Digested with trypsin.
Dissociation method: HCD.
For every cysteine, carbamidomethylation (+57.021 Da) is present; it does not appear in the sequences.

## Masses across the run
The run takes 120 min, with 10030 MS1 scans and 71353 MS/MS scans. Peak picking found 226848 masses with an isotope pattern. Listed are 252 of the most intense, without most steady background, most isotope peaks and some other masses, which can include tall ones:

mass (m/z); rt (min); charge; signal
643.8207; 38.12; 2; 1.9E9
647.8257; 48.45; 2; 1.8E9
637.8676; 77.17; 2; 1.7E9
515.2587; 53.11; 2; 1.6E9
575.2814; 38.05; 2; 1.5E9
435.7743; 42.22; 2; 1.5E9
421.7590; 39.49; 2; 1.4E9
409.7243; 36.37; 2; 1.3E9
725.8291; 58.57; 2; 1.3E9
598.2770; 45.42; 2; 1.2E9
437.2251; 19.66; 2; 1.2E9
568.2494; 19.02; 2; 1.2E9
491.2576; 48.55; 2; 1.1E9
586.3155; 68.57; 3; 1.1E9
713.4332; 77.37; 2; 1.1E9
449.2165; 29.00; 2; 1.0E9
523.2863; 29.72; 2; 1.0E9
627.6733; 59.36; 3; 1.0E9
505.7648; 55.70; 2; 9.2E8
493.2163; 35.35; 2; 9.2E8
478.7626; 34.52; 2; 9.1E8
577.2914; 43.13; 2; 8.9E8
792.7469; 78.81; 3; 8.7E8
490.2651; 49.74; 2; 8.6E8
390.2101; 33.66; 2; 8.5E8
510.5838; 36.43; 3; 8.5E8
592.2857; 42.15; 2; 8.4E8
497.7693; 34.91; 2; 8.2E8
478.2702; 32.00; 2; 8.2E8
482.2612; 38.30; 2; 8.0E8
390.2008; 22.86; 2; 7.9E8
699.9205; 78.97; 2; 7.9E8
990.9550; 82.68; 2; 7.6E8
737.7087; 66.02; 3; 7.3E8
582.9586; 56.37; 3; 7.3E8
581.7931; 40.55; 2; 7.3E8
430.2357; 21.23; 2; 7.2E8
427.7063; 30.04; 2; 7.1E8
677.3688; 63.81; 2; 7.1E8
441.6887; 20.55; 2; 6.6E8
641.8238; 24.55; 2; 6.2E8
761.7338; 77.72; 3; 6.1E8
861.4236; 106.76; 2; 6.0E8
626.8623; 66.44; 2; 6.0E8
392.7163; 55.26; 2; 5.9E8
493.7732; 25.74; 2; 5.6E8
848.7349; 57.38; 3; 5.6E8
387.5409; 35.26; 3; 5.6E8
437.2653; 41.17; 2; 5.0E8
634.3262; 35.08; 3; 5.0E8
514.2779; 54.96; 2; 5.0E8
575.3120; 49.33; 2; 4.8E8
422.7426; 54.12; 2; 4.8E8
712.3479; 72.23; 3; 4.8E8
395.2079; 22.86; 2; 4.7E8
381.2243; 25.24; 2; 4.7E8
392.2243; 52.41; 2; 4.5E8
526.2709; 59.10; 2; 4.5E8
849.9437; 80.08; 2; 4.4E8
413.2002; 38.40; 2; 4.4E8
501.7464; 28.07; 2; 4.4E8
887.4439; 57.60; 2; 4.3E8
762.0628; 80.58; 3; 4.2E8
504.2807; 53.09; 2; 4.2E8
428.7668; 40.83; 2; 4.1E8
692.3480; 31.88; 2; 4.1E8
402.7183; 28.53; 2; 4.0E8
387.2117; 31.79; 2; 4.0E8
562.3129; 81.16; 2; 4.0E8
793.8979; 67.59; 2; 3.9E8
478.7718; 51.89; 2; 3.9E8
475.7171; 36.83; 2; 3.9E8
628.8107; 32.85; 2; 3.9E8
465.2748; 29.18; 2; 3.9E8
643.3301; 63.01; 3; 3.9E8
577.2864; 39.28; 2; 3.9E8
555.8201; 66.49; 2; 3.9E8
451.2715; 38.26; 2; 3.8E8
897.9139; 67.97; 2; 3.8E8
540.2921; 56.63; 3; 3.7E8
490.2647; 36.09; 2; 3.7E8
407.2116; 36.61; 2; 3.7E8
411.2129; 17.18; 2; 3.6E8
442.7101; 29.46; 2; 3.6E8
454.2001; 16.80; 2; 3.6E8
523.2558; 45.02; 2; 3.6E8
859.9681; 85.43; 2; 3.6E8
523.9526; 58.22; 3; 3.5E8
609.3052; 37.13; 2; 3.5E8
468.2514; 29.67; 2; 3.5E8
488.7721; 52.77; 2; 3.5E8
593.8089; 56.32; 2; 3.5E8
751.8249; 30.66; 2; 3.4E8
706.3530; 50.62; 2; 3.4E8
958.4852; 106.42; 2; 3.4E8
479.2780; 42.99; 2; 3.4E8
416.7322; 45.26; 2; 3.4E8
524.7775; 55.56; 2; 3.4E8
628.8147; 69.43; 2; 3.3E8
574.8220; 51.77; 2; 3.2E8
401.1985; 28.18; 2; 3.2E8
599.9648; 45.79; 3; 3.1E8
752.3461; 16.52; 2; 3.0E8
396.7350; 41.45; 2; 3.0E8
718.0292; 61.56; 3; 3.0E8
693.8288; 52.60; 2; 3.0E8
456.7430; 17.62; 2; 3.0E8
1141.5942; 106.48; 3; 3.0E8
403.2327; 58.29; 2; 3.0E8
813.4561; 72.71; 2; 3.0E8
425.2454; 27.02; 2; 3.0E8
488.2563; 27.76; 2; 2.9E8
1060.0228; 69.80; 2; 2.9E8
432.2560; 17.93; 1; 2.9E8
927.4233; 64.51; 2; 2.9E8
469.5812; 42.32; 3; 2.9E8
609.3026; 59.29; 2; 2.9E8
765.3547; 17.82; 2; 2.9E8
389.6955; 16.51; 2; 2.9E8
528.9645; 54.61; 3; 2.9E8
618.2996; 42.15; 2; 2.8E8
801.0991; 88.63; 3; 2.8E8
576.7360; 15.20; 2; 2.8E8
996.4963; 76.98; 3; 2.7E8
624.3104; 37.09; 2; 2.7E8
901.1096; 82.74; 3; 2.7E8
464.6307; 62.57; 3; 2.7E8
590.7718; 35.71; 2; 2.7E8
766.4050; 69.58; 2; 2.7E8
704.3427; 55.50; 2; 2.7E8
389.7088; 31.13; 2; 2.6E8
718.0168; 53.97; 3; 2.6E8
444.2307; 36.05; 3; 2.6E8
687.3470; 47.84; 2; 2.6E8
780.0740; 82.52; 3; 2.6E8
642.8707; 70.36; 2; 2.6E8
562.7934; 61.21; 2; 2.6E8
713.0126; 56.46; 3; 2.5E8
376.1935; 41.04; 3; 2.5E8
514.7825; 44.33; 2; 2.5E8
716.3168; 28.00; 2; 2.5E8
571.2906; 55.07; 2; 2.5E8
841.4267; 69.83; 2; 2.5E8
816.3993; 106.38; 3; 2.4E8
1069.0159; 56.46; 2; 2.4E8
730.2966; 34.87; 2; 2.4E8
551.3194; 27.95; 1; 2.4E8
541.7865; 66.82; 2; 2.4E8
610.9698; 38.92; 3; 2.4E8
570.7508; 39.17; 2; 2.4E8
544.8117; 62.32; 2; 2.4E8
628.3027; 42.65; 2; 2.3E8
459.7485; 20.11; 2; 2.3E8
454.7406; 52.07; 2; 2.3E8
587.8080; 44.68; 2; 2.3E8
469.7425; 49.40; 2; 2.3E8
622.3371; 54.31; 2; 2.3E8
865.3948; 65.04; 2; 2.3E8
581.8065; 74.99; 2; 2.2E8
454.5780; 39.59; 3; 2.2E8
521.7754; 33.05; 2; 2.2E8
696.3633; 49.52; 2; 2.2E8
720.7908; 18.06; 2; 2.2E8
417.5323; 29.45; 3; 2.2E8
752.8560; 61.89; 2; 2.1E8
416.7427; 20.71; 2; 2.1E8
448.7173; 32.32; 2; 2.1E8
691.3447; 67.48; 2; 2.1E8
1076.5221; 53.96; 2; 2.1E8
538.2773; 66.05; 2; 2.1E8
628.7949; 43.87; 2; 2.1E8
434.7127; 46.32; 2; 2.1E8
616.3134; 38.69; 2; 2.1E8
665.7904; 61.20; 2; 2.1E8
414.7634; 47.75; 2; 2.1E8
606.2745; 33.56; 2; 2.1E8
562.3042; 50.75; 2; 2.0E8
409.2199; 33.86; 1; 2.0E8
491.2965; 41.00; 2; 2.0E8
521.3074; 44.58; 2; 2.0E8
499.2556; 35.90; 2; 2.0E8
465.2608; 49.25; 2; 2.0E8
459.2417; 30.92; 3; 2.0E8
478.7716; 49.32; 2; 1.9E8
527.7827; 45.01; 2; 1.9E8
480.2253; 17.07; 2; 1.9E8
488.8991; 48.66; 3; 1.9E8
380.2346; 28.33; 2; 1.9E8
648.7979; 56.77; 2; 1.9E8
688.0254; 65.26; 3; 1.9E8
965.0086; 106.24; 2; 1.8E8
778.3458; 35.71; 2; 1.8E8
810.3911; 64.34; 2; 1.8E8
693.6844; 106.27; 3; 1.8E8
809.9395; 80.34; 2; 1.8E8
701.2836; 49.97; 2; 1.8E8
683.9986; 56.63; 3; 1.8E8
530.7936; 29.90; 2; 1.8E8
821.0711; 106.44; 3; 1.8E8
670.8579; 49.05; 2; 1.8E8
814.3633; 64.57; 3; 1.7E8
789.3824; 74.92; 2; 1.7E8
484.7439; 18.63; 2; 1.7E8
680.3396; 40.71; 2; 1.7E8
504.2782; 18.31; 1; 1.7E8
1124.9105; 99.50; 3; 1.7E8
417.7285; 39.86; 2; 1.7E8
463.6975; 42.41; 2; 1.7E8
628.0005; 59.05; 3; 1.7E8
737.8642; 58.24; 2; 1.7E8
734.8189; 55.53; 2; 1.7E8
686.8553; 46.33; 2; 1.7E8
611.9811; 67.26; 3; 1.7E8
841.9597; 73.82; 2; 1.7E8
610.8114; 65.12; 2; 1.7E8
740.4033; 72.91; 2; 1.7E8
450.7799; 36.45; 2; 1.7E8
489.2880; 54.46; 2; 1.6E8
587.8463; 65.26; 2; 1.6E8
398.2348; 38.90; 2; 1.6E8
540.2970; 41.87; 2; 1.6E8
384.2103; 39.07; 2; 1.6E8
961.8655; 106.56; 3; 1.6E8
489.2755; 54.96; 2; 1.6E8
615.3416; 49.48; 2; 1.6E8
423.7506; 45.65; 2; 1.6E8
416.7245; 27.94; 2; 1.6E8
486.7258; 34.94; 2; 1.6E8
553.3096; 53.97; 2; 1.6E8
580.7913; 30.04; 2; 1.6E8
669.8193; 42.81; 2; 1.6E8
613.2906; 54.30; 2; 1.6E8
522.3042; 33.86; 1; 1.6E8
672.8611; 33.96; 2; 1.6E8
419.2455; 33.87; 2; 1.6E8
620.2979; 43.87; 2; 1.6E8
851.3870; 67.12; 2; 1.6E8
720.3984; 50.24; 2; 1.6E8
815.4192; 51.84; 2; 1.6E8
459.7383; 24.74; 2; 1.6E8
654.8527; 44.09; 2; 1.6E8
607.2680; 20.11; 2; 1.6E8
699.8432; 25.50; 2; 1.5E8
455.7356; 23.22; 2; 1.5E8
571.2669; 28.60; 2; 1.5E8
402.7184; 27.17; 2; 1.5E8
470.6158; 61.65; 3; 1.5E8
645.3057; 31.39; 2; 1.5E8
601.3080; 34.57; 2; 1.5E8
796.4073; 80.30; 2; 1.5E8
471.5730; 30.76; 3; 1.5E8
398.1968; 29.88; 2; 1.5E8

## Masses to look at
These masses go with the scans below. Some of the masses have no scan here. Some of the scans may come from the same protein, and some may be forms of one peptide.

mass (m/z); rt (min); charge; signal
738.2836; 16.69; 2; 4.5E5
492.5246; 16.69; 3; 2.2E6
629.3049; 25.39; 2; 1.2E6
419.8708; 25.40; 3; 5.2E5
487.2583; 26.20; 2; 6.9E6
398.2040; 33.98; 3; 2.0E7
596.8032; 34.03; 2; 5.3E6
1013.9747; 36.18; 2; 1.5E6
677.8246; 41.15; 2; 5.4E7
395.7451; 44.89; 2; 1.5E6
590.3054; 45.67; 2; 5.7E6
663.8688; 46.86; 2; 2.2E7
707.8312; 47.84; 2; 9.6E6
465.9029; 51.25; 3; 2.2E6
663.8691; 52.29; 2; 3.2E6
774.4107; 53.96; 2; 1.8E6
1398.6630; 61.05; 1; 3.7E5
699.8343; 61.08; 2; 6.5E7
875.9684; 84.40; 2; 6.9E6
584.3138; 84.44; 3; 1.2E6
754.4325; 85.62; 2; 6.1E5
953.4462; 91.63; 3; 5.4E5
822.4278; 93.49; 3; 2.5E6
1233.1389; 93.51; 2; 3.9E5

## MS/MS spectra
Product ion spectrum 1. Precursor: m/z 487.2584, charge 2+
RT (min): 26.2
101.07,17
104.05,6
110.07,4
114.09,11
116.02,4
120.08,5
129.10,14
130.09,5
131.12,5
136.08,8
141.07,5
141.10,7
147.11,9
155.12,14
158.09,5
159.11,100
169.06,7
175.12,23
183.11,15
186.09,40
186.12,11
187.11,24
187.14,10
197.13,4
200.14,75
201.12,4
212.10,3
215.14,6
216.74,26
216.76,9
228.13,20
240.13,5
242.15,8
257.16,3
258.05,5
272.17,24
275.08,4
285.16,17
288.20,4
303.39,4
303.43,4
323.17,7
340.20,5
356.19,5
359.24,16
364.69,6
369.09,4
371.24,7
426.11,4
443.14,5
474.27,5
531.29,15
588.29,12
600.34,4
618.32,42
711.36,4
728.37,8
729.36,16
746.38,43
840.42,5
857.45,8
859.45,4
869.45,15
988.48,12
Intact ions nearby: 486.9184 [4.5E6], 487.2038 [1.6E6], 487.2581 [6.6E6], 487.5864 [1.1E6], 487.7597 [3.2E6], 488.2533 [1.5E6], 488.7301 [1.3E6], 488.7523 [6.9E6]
Best hit: NLQSGDALR
Chance of being right: 99%
Peak identities: 101.07 Imm-Q, 158.09 y1-NH3, 175.12 y1, 200.14 a2, 228.13 b2, 288.20 y2, 356.19 b3, 359.24 y3, 364.69 y7-H2O^2, 474.27 y4, 531.29 y5, 618.32 y6, 728.37 y7-H2O, 729.36 y7-NH3, 746.38 y7, 859.45 y8

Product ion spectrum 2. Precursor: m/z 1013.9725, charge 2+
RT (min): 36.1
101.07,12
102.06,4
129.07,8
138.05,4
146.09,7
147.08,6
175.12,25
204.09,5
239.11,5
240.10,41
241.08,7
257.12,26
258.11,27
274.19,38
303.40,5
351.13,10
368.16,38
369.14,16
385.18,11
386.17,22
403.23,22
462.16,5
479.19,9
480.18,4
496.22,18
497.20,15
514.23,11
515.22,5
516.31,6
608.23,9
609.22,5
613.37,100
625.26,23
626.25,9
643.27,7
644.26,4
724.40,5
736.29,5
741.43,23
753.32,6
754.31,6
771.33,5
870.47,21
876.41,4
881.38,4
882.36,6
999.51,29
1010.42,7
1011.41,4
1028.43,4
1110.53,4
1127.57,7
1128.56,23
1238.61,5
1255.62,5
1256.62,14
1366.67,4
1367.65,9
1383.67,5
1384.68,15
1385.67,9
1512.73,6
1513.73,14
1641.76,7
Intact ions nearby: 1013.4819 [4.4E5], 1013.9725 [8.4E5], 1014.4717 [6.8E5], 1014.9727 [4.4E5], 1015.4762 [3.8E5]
Best hit: EQQQEEQQEEQPLEVR
Chance of being right: 99%
Peak identities: 101.07 Imm-Q, 102.06 a1, 175.12 y1, 240.10 b2-H2O, 241.08 b2-NH3, 257.12 internal QQ, 258.11 b2, 274.19 y2, 368.16 b3-H2O, 369.14 b3-NH3, 385.18 internal QQQ, 386.17 b3, 403.23 y3, 496.22 b4-H2O, 497.20 b4-NH3, 514.23 b4, 516.31 y4, 613.37 y5, 625.26 b5-H2O, 626.25 b5-NH3, 643.27 b5, 724.40 y6-NH3, 741.43 y6, 754.31 b6-H2O, 870.47 y7, 876.41 y14-H2O^2, 882.36 b7-H2O, 999.51 y8, 1010.42 b8-H2O, 1011.41 b8-NH3, 1028.43 b8, 1110.53 y9-NH3, 1127.57 y9, 1238.61 y10-NH3, 1255.62 y10, 1366.67 y11-H2O, 1367.65 y11-NH3, 1384.68 y11, 1513.73 y12, 1641.76 y13

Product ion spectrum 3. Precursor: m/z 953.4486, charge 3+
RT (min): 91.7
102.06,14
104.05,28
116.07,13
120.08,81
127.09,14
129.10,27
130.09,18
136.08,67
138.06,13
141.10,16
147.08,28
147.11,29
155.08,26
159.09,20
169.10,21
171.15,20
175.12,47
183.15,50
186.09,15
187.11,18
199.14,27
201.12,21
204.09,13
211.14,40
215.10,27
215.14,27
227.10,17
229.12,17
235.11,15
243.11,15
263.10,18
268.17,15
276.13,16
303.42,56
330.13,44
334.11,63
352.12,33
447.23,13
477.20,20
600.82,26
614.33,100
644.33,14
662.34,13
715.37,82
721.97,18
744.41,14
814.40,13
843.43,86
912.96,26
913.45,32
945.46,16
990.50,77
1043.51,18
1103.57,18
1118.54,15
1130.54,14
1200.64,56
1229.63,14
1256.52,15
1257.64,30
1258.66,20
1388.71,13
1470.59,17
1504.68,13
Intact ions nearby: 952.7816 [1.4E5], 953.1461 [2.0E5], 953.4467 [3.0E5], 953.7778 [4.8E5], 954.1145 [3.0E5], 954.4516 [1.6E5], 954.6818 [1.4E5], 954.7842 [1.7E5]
Best hit: VVATGYADCGFDVDMGPLFQTPAEAAR
Chance of being right: 90%
Peak identities: 102.06 Imm-E, 104.05 Imm-M, 120.08 Imm-F, 127.09 internal GP-CO, 136.08 Imm-Y, 141.10 internal PA-CO, 155.08 internal GP, 169.10 internal PA, 171.15 a2, 175.12 y1, 183.15 internal PL-CO, 187.11 internal DV-CO, 199.14 b2, 211.14 internal PL, 215.10 internal DV, 235.11 internal YA, 263.10 internal FD, 268.17 internal GPL, 276.13 internal FQ, 330.13 internal DVD, 477.20 internal FDVD, 600.82 y11^2, 614.33 y6, 715.37 y7, 843.43 y8, 990.50 y9, 1200.64 y11, 1256.52 b12, 1388.71 y13

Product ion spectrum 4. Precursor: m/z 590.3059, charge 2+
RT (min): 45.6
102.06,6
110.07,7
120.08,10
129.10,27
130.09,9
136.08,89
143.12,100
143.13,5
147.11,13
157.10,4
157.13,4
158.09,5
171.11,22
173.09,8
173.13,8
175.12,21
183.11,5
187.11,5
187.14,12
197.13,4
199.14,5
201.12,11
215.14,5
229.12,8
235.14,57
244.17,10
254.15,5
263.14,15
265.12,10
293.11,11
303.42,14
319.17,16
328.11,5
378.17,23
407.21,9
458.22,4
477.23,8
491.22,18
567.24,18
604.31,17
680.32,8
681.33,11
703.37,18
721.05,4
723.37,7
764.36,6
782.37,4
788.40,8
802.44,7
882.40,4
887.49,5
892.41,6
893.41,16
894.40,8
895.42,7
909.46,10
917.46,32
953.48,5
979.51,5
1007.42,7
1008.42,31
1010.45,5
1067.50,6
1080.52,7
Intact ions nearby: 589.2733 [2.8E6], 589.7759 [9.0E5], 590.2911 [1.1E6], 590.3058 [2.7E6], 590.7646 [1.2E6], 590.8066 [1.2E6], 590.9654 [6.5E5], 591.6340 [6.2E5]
Best hit: VYDVVIGDGSR
Chance of being right: 99%
Peak identities: 136.08 Imm-Y, 158.09 y1-NH3, 175.12 y1, 235.14 a2, 263.14 b2, 319.17 y3, 378.17 b3, 477.23 b4, 491.22 y5, 604.31 y6, 703.37 y7, 802.44 y8

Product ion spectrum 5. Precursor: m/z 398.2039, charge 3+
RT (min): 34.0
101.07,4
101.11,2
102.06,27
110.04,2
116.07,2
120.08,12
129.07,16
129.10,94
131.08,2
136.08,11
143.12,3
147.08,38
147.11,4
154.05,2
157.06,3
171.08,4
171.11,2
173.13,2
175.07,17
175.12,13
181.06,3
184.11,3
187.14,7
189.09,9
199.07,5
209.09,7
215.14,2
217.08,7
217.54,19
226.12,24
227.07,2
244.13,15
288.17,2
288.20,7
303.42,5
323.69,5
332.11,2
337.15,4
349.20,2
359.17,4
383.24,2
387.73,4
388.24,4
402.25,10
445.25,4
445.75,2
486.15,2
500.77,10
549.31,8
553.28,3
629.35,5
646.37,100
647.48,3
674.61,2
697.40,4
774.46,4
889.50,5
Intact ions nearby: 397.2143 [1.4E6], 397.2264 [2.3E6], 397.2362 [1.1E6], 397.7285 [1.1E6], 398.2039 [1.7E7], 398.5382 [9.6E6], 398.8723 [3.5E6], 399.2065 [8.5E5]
Best hit: SSEDKPFNLR
Chance of being right: 99%
Peak identities: 101.11 Imm-K, 102.06 Imm-E, 120.08 Imm-F, 147.08 a2, 157.06 b2-H2O, 175.07 b2, 175.12 y1, 189.09 internal SE-CO, 199.07 internal SE-H2O, 217.08 internal SE, 244.13 internal DK, 288.20 y2, 323.69 y5^2, 332.11 internal SED, 359.17 internal PFN, 387.73 y6^2, 388.24 y6^2 M+1, 402.25 y3, 445.25 y7^2, 500.77 y8-H2O^2, 549.31 y4, 553.28 y9^2, 629.35 y5-NH3, 646.37 y5, 774.46 y6, 889.50 y7

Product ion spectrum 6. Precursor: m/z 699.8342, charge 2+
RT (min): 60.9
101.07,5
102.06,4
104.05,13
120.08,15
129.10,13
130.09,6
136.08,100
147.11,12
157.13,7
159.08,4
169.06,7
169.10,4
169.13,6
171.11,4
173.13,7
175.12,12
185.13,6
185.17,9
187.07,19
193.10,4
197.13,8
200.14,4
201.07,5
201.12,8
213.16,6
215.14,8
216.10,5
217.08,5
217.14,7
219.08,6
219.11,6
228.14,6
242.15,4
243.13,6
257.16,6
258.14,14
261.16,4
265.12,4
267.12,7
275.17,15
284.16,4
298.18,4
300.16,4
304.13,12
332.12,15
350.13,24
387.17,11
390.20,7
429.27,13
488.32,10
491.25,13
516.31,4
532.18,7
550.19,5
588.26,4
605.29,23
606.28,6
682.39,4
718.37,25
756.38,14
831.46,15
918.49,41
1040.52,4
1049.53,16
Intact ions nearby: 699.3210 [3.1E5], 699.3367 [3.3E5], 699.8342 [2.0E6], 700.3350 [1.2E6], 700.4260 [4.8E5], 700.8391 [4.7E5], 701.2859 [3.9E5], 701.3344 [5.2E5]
Best hit: EGYMSLLNTDQK
Chance of being right: 99%
Peak identities: 101.07 Imm-Q, 102.06 a1, 104.05 Imm-M, 129.10 y1-H2O, 130.09 y1-NH3, 136.08 Imm-Y, 147.11 y1, 159.08 a2, 169.06 b2-H2O, 173.13 internal SL-CO, 187.07 b2, 200.14 internal LN-CO, 201.07 internal MS-H2O, 201.12 internal SL, 216.10 internal NT, 217.08 internal TD, 219.08 internal MS, 228.14 internal LN, 257.16 y2-H2O, 258.14 y2-NH3, 275.17 y2, 332.12 b3-H2O, 350.13 b3, 390.20 y3, 491.25 y4, 588.26 y5-NH3, 605.29 y5, 718.37 y6, 831.46 y7, 918.49 y8, 1049.53 y9

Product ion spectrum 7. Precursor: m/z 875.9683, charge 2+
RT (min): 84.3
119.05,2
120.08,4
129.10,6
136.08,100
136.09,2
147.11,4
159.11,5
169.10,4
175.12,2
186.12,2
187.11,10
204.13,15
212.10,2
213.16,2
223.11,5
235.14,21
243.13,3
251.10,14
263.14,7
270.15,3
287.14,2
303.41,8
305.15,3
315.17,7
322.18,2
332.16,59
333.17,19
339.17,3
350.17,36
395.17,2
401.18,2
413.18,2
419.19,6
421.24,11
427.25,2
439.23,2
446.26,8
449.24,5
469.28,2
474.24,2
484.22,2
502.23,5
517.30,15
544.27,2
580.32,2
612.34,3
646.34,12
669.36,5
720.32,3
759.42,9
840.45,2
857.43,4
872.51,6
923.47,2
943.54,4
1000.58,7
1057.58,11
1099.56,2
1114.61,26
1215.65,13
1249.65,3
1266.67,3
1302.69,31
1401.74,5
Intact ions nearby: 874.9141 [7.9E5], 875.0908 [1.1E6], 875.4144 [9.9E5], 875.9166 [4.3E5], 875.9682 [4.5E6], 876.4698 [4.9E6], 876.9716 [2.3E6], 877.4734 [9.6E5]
Best hit: VSYVSTGGGALLEAIEGK
Chance of being right: 99%
Peak identities: 129.10 y1-H2O, 136.08 Imm-Y, 147.11 y1, 159.11 a2, 169.10 b2-H2O, 186.12 y2-H2O, 187.11 b2, 204.13 y2, 223.11 internal SY-CO, 235.14 internal YV-CO, 243.13 internal LE, 251.10 internal SY, 263.14 internal YV, 315.17 y3-H2O, 322.18 a3, 332.16 b3-H2O, 350.17 b3, 421.24 a4, 427.25 internal ALLE, 446.26 y4, 449.24 b4, 517.30 y5, 646.34 y6, 759.42 y7, 872.51 y8, 943.54 y9, 1000.58 y10, 1057.58 y11, 1114.61 y12, 1215.65 y13, 1302.69 y14, 1401.74 y15

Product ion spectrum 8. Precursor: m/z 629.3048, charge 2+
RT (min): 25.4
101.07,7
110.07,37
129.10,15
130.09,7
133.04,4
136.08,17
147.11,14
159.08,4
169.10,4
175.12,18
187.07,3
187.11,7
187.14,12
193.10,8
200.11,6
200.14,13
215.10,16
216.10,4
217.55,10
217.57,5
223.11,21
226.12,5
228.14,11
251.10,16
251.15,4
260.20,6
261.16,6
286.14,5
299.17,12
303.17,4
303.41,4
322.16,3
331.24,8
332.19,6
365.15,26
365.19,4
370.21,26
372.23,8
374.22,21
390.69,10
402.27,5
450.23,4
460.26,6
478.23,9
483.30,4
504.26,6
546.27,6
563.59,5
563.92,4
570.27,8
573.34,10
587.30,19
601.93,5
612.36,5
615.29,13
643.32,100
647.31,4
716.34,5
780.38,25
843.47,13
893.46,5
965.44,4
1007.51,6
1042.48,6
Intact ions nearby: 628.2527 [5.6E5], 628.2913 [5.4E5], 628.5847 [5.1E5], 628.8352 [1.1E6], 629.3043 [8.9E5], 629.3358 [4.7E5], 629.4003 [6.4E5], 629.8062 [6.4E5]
Best hit: SYNLHPGDAQR
Chance of being right: 99%
Peak identities: 101.07 Imm-Q, 110.07 Imm-H, 136.08 Imm-Y, 159.08 internal DA-CO, 175.12 y1, 187.07 internal DA, 200.11 internal AQ, 200.14 internal NL-CO, 223.11 a2, 228.14 internal NL, 251.10 b2, 251.15 internal LH, 322.16 y6^2, 365.15 b3, 365.19 internal NLH, 374.22 y3, 390.69 y7^2, 450.23 a4, 478.23 b4, 504.26 y9^2, 587.30 a5, 615.29 b5, 643.32 y6, 780.38 y7, 893.46 y8, 1007.51 y9

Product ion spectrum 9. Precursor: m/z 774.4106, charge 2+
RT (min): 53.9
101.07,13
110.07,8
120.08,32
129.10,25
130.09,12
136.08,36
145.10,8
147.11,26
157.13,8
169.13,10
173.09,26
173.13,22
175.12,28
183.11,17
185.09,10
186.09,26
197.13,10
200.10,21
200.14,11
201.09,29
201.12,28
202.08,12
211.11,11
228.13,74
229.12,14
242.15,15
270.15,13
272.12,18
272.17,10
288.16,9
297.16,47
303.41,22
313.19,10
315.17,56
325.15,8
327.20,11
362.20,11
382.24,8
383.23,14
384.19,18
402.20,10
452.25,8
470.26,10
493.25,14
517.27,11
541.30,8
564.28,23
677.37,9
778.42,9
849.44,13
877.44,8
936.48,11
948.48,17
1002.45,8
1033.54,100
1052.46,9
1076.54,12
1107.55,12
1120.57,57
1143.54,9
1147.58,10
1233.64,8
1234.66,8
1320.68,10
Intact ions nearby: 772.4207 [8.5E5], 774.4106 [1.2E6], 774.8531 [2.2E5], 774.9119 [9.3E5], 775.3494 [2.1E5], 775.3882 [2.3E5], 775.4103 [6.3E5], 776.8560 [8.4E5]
Best hit: LNSLSPSATLAMSQK
Chance of being right: 99%
Peak identities: 101.07 Imm-Q, 129.10 y1-H2O, 130.09 y1-NH3, 145.10 internal AT-CO, 147.11 y1, 173.09 internal AT, 173.13 internal SL-CO, 183.11 internal SL-H2O, 185.09 internal SP, 200.14 a2, 201.12 internal SL, 202.08 internal NS, 211.11 b2-NH3, 228.13 b2, 270.15 internal SLS-H2O, 272.12 internal SPS, 288.16 internal SLS, 297.16 b3-H2O, 315.17 b3, 362.20 y3, 402.20 internal NSLS, 470.26 internal PSATL, 493.25 y4, 517.27 y10^2, 564.28 y5, 677.37 y6, 778.42 y7, 936.48 y9, 1033.54 y10, 1120.57 y11, 1233.64 y12, 1320.68 y13

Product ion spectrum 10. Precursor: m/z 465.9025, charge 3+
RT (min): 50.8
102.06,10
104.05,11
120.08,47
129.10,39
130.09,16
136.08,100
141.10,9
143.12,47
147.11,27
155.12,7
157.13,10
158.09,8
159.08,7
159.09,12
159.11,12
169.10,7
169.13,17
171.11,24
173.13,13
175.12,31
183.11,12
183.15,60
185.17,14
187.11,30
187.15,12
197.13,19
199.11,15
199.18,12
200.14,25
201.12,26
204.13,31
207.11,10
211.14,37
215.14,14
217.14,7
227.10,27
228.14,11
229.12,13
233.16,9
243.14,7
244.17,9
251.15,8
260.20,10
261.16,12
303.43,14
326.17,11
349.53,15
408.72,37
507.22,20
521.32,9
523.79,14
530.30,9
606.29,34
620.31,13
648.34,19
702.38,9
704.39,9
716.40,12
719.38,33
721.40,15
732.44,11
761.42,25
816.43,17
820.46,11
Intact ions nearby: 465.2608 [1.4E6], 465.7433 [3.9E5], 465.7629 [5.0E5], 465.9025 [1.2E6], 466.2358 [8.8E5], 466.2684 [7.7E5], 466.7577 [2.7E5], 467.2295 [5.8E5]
Best hit: EGYPEVAEAFKR
Chance of being right: 90%
Peak identities: 102.06 a1, 120.08 Imm-F, 136.08 Imm-Y, 158.09 y1-NH3, 159.08 a2, 175.12 y1, 326.17 internal PEV, 349.53 y9^3, 521.32 y4, 523.79 y9^2, 721.40 y6, 820.46 y7

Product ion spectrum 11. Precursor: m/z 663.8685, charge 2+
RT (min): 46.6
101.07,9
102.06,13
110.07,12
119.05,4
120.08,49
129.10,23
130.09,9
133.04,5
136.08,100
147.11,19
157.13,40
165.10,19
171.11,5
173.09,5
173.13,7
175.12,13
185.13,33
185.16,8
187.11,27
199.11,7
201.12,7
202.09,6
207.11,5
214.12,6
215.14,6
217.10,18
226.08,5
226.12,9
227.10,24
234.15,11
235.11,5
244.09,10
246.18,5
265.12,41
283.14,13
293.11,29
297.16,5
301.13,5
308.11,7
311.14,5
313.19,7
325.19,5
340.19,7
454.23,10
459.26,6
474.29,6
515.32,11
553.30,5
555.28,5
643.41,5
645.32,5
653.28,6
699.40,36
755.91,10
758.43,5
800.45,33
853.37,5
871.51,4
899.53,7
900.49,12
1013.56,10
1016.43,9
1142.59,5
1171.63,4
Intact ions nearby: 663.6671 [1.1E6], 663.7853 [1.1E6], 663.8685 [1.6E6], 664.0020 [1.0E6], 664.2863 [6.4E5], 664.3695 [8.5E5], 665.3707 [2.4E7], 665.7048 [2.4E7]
Best hit: not identified

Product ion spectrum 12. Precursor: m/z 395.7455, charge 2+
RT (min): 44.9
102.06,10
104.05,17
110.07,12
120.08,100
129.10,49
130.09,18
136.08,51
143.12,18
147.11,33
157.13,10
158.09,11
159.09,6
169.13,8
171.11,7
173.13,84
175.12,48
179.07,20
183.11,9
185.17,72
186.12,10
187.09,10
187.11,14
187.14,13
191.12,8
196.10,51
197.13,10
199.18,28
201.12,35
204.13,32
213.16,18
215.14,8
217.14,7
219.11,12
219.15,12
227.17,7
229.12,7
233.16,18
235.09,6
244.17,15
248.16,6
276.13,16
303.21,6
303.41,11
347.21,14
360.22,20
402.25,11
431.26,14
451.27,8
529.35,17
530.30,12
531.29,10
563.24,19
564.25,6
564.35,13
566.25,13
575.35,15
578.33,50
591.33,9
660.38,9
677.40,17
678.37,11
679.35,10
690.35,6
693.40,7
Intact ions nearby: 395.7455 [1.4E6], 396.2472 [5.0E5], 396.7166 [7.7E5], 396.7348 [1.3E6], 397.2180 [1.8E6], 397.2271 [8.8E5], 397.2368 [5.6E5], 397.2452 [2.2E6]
Best hit: IVFAGVGK
Chance of being right: 95%
Peak identities: 120.08 Imm-F, 129.10 y1-H2O, 130.09 y1-NH3, 147.11 y1, 185.17 a2, 186.12 y2-H2O, 187.11 y2-NH3, 204.13 y2, 213.16 b2, 276.13 internal FAG, 303.21 y3, 360.22 b3, 431.26 b4, 578.33 y6, 677.40 y7

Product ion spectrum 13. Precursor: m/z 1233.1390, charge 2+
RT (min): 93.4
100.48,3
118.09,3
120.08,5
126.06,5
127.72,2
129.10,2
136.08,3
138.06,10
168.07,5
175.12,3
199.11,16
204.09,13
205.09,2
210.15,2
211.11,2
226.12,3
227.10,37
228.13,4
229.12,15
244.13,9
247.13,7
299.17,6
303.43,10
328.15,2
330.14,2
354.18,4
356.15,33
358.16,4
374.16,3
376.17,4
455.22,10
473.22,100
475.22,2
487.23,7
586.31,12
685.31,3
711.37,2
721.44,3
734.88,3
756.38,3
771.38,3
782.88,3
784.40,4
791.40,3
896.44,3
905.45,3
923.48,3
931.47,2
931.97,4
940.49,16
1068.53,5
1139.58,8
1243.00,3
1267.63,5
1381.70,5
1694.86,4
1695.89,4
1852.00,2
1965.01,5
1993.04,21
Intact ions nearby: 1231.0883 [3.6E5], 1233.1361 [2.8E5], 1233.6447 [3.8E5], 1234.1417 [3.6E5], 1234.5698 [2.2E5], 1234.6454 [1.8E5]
Best hit: TNDRPSIGNLAGANSLLNALPEEV
Chance of being right: 99%
Peak identities: 118.09 y1, 199.11 internal PE-CO, 227.10 internal PE, 228.13 internal NL, 229.12 y2-H2O, 247.13 y2, 299.17 internal NLA, 330.14 internal GANS, 356.15 internal PEE, 358.16 y3-H2O, 376.17 y3, 455.22 y4-H2O, 473.22 y4, 487.23 b4, 586.31 y5, 771.38 y7, 782.88 b16-NH3^2, 784.40 b7, 791.40 b16^2, 896.44 b18-NH3^2, 931.47 b19-H2O^2, 931.97 b19-NH3^2, 940.49 b19^2, 1068.53 b10, 1139.58 b11, 1267.63 b13, 1381.70 b14, 1694.86 b17, 1993.04 b20

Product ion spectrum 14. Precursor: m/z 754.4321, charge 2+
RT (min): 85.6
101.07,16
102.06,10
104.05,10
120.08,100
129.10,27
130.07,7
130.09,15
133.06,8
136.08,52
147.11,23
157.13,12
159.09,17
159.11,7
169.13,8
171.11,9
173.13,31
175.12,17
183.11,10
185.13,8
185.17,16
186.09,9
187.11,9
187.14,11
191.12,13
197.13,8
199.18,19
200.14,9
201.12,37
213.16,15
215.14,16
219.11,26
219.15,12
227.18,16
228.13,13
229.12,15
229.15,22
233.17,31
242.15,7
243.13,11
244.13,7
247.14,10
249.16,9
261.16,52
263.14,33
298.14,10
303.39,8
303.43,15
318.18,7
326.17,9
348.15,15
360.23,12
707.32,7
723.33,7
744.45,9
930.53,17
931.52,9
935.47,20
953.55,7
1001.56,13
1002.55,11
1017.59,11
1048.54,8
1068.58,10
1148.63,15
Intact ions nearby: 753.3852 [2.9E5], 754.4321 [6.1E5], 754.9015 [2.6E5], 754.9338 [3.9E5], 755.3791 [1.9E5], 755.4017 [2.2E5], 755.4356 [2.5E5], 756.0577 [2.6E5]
Best hit: IFVFAGEGSGLALVK
Chance of being right: 90%
Peak identities: 102.06 Imm-E, 120.08 Imm-F, 129.10 y1-H2O, 130.09 y1-NH3, 147.11 y1, 229.15 y2-NH3, 233.17 a2, 242.15 internal GLA, 261.16 b2, 318.18 internal VFA, 360.23 b3, 930.53 y10, 1001.56 y11, 1148.63 y12

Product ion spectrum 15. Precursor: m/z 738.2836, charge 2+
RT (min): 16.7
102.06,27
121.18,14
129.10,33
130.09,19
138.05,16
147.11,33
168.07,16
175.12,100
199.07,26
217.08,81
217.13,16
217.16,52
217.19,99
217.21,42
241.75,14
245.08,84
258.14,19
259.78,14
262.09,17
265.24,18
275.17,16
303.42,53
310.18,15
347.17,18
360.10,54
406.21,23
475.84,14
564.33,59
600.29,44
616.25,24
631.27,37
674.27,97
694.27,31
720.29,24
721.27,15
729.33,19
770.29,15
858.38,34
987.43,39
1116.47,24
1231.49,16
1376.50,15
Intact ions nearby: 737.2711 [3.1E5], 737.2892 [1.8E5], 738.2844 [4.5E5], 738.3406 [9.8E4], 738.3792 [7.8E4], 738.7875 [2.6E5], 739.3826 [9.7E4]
Best hit: DEDEEEEGHMQK
Chance of being right: 99%
Peak identities: 102.06 Imm-E, 129.10 y1-H2O, 130.09 y1-NH3, 147.11 y1, 217.08 a2, 245.08 b2, 258.14 y2-NH3, 275.17 y2, 360.10 b3, 406.21 y3, 600.29 y5, 616.25 y10^2, 729.33 y6, 858.38 y7, 987.43 y8, 1116.47 y9, 1231.49 y10

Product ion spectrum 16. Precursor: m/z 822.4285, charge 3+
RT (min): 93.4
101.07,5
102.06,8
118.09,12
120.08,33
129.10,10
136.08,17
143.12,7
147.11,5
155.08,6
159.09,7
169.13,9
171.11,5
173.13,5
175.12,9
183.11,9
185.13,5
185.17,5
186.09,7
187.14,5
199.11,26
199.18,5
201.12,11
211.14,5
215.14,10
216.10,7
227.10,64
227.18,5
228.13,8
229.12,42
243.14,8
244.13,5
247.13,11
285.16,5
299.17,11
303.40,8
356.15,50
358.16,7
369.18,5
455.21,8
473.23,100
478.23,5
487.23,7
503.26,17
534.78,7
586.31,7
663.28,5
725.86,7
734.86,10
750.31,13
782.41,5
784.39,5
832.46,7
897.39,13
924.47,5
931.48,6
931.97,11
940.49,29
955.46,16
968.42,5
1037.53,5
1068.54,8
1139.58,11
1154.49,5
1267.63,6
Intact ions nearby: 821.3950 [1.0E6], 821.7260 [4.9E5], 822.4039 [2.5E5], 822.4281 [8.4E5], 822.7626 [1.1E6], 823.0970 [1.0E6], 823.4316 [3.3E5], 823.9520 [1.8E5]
Same neutral mass as scan 13, in a different charge state and at about the same time. Recurring here: scan 13's b10, b11, b13, b19^2, y1, y2, y4 and y5.
Best hit: TNDRPSIGNLAGANSLLNALPEEV
Chance of being right: 99%
Peak identities: 102.06 Imm-E, 118.09 y1, 143.12 internal IG-CO, 171.11 internal IG, 173.13 internal SI-CO, 183.11 internal SI-H2O, 185.13 internal LA, 186.09 internal AN, 199.11 internal PE-CO, 199.18 internal LL-CO, 201.12 internal SI, 211.14 internal LP, 216.10 b2, 227.10 internal PE, 227.18 internal LL, 228.13 internal NL, 229.12 y2-H2O, 247.13 y2, 285.16 internal IGN, 299.17 internal NLA, 356.15 internal PEE, 358.16 y3-H2O, 455.21 y4-H2O, 473.23 y4, 478.23 b9^2, 487.23 b4, 534.78 b10^2, 586.31 y5, 725.86 b15-H2O^2, 734.86 b15^2, 782.41 b16-H2O^2, 784.39 b7, 931.48 b19-H2O^2, 931.97 b19-NH3^2, 940.49 b19^2, 955.46 b9, 1068.54 b10, 1139.58 b11, 1267.63 b13

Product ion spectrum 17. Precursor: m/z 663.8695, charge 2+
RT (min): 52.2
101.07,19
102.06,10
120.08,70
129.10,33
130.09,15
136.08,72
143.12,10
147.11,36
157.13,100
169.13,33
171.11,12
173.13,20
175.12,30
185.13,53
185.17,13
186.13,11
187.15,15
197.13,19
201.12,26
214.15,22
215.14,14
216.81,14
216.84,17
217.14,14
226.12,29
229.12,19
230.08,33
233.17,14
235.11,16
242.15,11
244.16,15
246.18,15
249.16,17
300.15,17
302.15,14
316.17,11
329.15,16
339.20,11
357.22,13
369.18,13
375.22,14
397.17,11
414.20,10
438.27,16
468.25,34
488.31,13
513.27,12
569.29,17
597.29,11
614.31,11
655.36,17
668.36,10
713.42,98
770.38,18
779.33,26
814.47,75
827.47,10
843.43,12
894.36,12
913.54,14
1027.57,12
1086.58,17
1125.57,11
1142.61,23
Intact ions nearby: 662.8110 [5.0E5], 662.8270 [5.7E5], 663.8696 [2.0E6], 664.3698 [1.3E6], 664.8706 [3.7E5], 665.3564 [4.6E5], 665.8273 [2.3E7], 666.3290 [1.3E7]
Best hit: ALDNVTPQVE[Methyl]VK
Chance of being right: 55%
Not ruled out: other 45%
Peak identities: 101.07 Imm-Q, 129.10 y1-H2O, 130.09 y1-NH3, 147.11 y1, 157.13 a2, 185.13 b2, 246.18 y2, 300.15 b3, 329.15 internal DNV, 357.22 y6^2, 397.17 b4-NH3, 414.20 b4, 468.25 internal PQVE[Methyl], 488.31 y4, 513.27 b5, 597.29 b6-NH3, 614.31 b6, 655.36 prec-NH3^2, 713.42 y6, 814.47 y7, 913.54 y8, 1027.57 y9, 1125.57 y10-NH3, 1142.61 y10

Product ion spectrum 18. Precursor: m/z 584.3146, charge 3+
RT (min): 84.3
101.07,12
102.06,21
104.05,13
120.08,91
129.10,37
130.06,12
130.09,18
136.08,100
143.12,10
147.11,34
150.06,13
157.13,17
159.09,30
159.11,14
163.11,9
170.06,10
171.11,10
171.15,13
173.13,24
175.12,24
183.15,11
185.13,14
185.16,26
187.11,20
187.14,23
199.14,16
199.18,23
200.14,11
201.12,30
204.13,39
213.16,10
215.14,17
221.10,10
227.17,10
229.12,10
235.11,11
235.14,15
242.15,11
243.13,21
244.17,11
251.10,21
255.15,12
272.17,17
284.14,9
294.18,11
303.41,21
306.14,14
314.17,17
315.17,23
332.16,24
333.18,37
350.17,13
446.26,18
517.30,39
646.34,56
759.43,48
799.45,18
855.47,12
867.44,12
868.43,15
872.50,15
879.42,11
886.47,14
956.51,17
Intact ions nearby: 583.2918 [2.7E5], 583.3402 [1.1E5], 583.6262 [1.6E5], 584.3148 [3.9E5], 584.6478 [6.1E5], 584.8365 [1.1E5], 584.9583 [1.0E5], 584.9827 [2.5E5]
The same neutral mass as scan 7, at another charge and at about the same time. Shared peaks include scan 7's b3, y1, y2, y4, y5, y6, y7 and y8.
Best hit: VSYVSTGGGALLEAIEGK
Chance of being right: 99%
Peak identities: 102.06 Imm-E, 129.10 y1-H2O, 130.09 y1-NH3, 136.08 Imm-Y, 147.11 y1, 159.11 a2, 187.11 b2, 204.13 y2, 242.15 internal GAL, 314.17 internal LEA, 315.17 y3-H2O, 332.16 b3-H2O, 333.18 y3, 350.17 b3, 446.26 y4, 517.30 y5, 646.34 y6, 759.43 y7, 855.47 y8-NH3, 872.50 y8, 879.42 b10

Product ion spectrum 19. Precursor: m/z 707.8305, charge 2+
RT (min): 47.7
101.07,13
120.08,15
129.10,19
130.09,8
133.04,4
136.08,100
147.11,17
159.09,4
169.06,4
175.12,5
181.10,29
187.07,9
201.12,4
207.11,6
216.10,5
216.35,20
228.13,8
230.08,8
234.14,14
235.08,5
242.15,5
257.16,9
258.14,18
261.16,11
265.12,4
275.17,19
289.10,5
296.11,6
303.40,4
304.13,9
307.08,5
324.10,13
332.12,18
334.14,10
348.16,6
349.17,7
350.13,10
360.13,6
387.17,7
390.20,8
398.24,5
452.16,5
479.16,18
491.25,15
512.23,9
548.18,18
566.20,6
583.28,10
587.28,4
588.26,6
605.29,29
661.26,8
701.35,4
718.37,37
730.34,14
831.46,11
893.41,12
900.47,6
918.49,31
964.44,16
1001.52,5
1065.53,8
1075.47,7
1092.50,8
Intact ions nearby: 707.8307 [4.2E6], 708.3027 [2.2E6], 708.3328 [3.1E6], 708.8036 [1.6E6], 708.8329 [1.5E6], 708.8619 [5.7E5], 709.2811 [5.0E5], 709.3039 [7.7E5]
Relative to scan 6, the neutral mass is about 15.99 Da heavier. Recurring here: scan 6's y1, y2, y3, y4, y5, y6, y7 and y8. Moved by the same mass: scan 6's y9 to 1065.53.
Best hit: EGYM[Oxidation]SLLNTDQK
Chance of being right: 99%
Peak identities: 101.07 Imm-Q, 129.10 y1-H2O, 130.09 y1-NH3, 136.08 Imm-Y, 147.11 y1, 169.06 b2-H2O, 187.07 b2, 201.12 internal SL, 216.10 internal NT, 228.13 internal LN, 235.08 internal M[Oxidation]S, 257.16 y2-H2O, 258.14 y2-NH3, 275.17 y2, 332.12 b3-H2O, 348.16 internal M[Oxidation]SL, 350.13 b3, 390.20 y3, 479.16 b4-H2O, 491.25 y4, 566.20 b5-H2O, 587.28 y5-H2O, 588.26 y5-NH3, 605.29 y5, 701.35 y6-NH3, 718.37 y6, 831.46 y7, 900.47 y8-H2O, 918.49 y8, 1001.52 y9-CH4SO, 1065.53 y9

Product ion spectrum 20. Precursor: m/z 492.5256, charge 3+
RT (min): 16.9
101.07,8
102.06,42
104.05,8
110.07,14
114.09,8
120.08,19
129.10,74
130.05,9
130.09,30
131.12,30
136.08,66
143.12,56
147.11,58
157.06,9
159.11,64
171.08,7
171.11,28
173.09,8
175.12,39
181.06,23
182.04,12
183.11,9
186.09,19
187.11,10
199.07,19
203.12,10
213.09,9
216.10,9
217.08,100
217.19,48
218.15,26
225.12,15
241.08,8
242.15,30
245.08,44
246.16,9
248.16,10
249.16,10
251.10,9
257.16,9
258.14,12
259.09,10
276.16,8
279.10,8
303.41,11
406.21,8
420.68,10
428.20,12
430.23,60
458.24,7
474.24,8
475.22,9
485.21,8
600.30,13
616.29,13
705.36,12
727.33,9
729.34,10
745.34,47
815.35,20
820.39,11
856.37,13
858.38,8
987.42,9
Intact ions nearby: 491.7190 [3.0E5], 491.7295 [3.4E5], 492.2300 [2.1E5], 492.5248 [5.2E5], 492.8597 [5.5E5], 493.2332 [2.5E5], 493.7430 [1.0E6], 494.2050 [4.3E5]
The same neutral mass as scan 15, at another charge and at about the same time. Recurring here: scan 15's b2, y1, y3, y5, y6, y7 and y8.
Best hit: DEDEEEEGHMQK
Chance of being right: 99%
Peak identities: 101.07 Imm-Q, 102.06 Imm-E, 104.05 Imm-M, 110.07 Imm-H, 129.10 y1-H2O, 130.09 y1-NH3, 147.11 y1, 217.08 a2, 245.08 b2, 257.16 y2-H2O, 258.14 y2-NH3, 406.21 y3, 420.68 y7-H2O^2, 485.21 y8-H2O^2, 600.30 y5, 729.34 y6, 858.38 y7, 987.42 y8

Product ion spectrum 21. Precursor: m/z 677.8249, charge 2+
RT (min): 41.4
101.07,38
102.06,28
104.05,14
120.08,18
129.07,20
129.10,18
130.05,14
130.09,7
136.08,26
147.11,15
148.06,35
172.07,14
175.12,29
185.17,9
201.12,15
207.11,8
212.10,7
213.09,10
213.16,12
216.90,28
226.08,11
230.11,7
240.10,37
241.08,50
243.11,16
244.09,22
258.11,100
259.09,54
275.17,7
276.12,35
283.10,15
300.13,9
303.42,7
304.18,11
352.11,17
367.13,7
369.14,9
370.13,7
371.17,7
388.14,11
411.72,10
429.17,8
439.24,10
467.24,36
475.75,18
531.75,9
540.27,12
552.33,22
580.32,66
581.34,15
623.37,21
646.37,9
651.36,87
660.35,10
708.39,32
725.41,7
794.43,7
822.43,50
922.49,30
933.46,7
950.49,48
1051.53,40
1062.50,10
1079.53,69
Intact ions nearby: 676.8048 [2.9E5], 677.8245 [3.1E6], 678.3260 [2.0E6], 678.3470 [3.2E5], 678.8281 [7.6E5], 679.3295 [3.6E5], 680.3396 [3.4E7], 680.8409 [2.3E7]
Best hit: RFYLAGNQEQE
Chance of being right: 99%
Peak identities: 101.07 Imm-Q, 102.06 Imm-E, 120.08 Imm-F, 129.07 internal AG, 130.05 y1-H2O, 136.08 Imm-Y, 148.06 y1, 172.07 internal GN, 243.11 internal NQ, 258.11 y2-H2O, 259.09 y2-NH3, 276.12 y2, 300.13 internal GNQ, 304.18 b2, 371.17 internal AGNQ, 388.14 y3-NH3, 411.72 b7^2, 429.17 internal GNQE, 439.24 a3, 467.24 b3, 475.75 b8^2, 531.75 b9-NH3^2, 540.27 b9^2, 552.33 a4, 580.32 b4, 623.37 a5, 651.36 b5, 708.39 b6, 794.43 a7, 822.43 b7, 922.49 a8, 933.46 b8-NH3, 950.49 b8, 1051.53 a9, 1062.50 b9-NH3, 1079.53 b9

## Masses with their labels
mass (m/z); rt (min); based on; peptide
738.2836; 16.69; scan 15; DEDEEEEGHMQK
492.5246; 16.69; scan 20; DEDEEEEGHMQK
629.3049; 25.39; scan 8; SYNLHPGDAQR
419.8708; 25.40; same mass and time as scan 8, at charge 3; SYNLHPGDAQR
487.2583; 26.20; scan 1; NLQSGDALR
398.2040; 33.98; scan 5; SSEDKPFNLR
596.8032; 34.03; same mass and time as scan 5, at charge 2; SSEDKPFNLR
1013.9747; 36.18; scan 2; EQQQEEQQEEQPLEVR
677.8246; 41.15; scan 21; RFYLAGNQEQE
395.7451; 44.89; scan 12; IVFAGVGK
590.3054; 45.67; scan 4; VYDVVIGDGSR
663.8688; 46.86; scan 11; unknown
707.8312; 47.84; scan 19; EGYM[Oxidation]SLLNTDQK
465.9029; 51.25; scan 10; EGYPEVAEAFKR
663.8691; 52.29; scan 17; ALDNVTPQVE[Methyl]VK (uncertain)
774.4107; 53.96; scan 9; LNSLSPSATLAMSQK
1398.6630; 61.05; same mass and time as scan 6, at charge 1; EGYMSLLNTDQK
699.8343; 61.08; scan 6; EGYMSLLNTDQK
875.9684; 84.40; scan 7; VSYVSTGGGALLEAIEGK
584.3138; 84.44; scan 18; VSYVSTGGGALLEAIEGK
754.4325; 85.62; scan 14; IFVFAGEGSGLALVK
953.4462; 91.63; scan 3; VVATGYADCGFDVDMGPLFQTPAEAAR
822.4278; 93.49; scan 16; TNDRPSIGNLAGANSLLNALPEEV
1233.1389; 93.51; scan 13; TNDRPSIGNLAGANSLLNALPEEV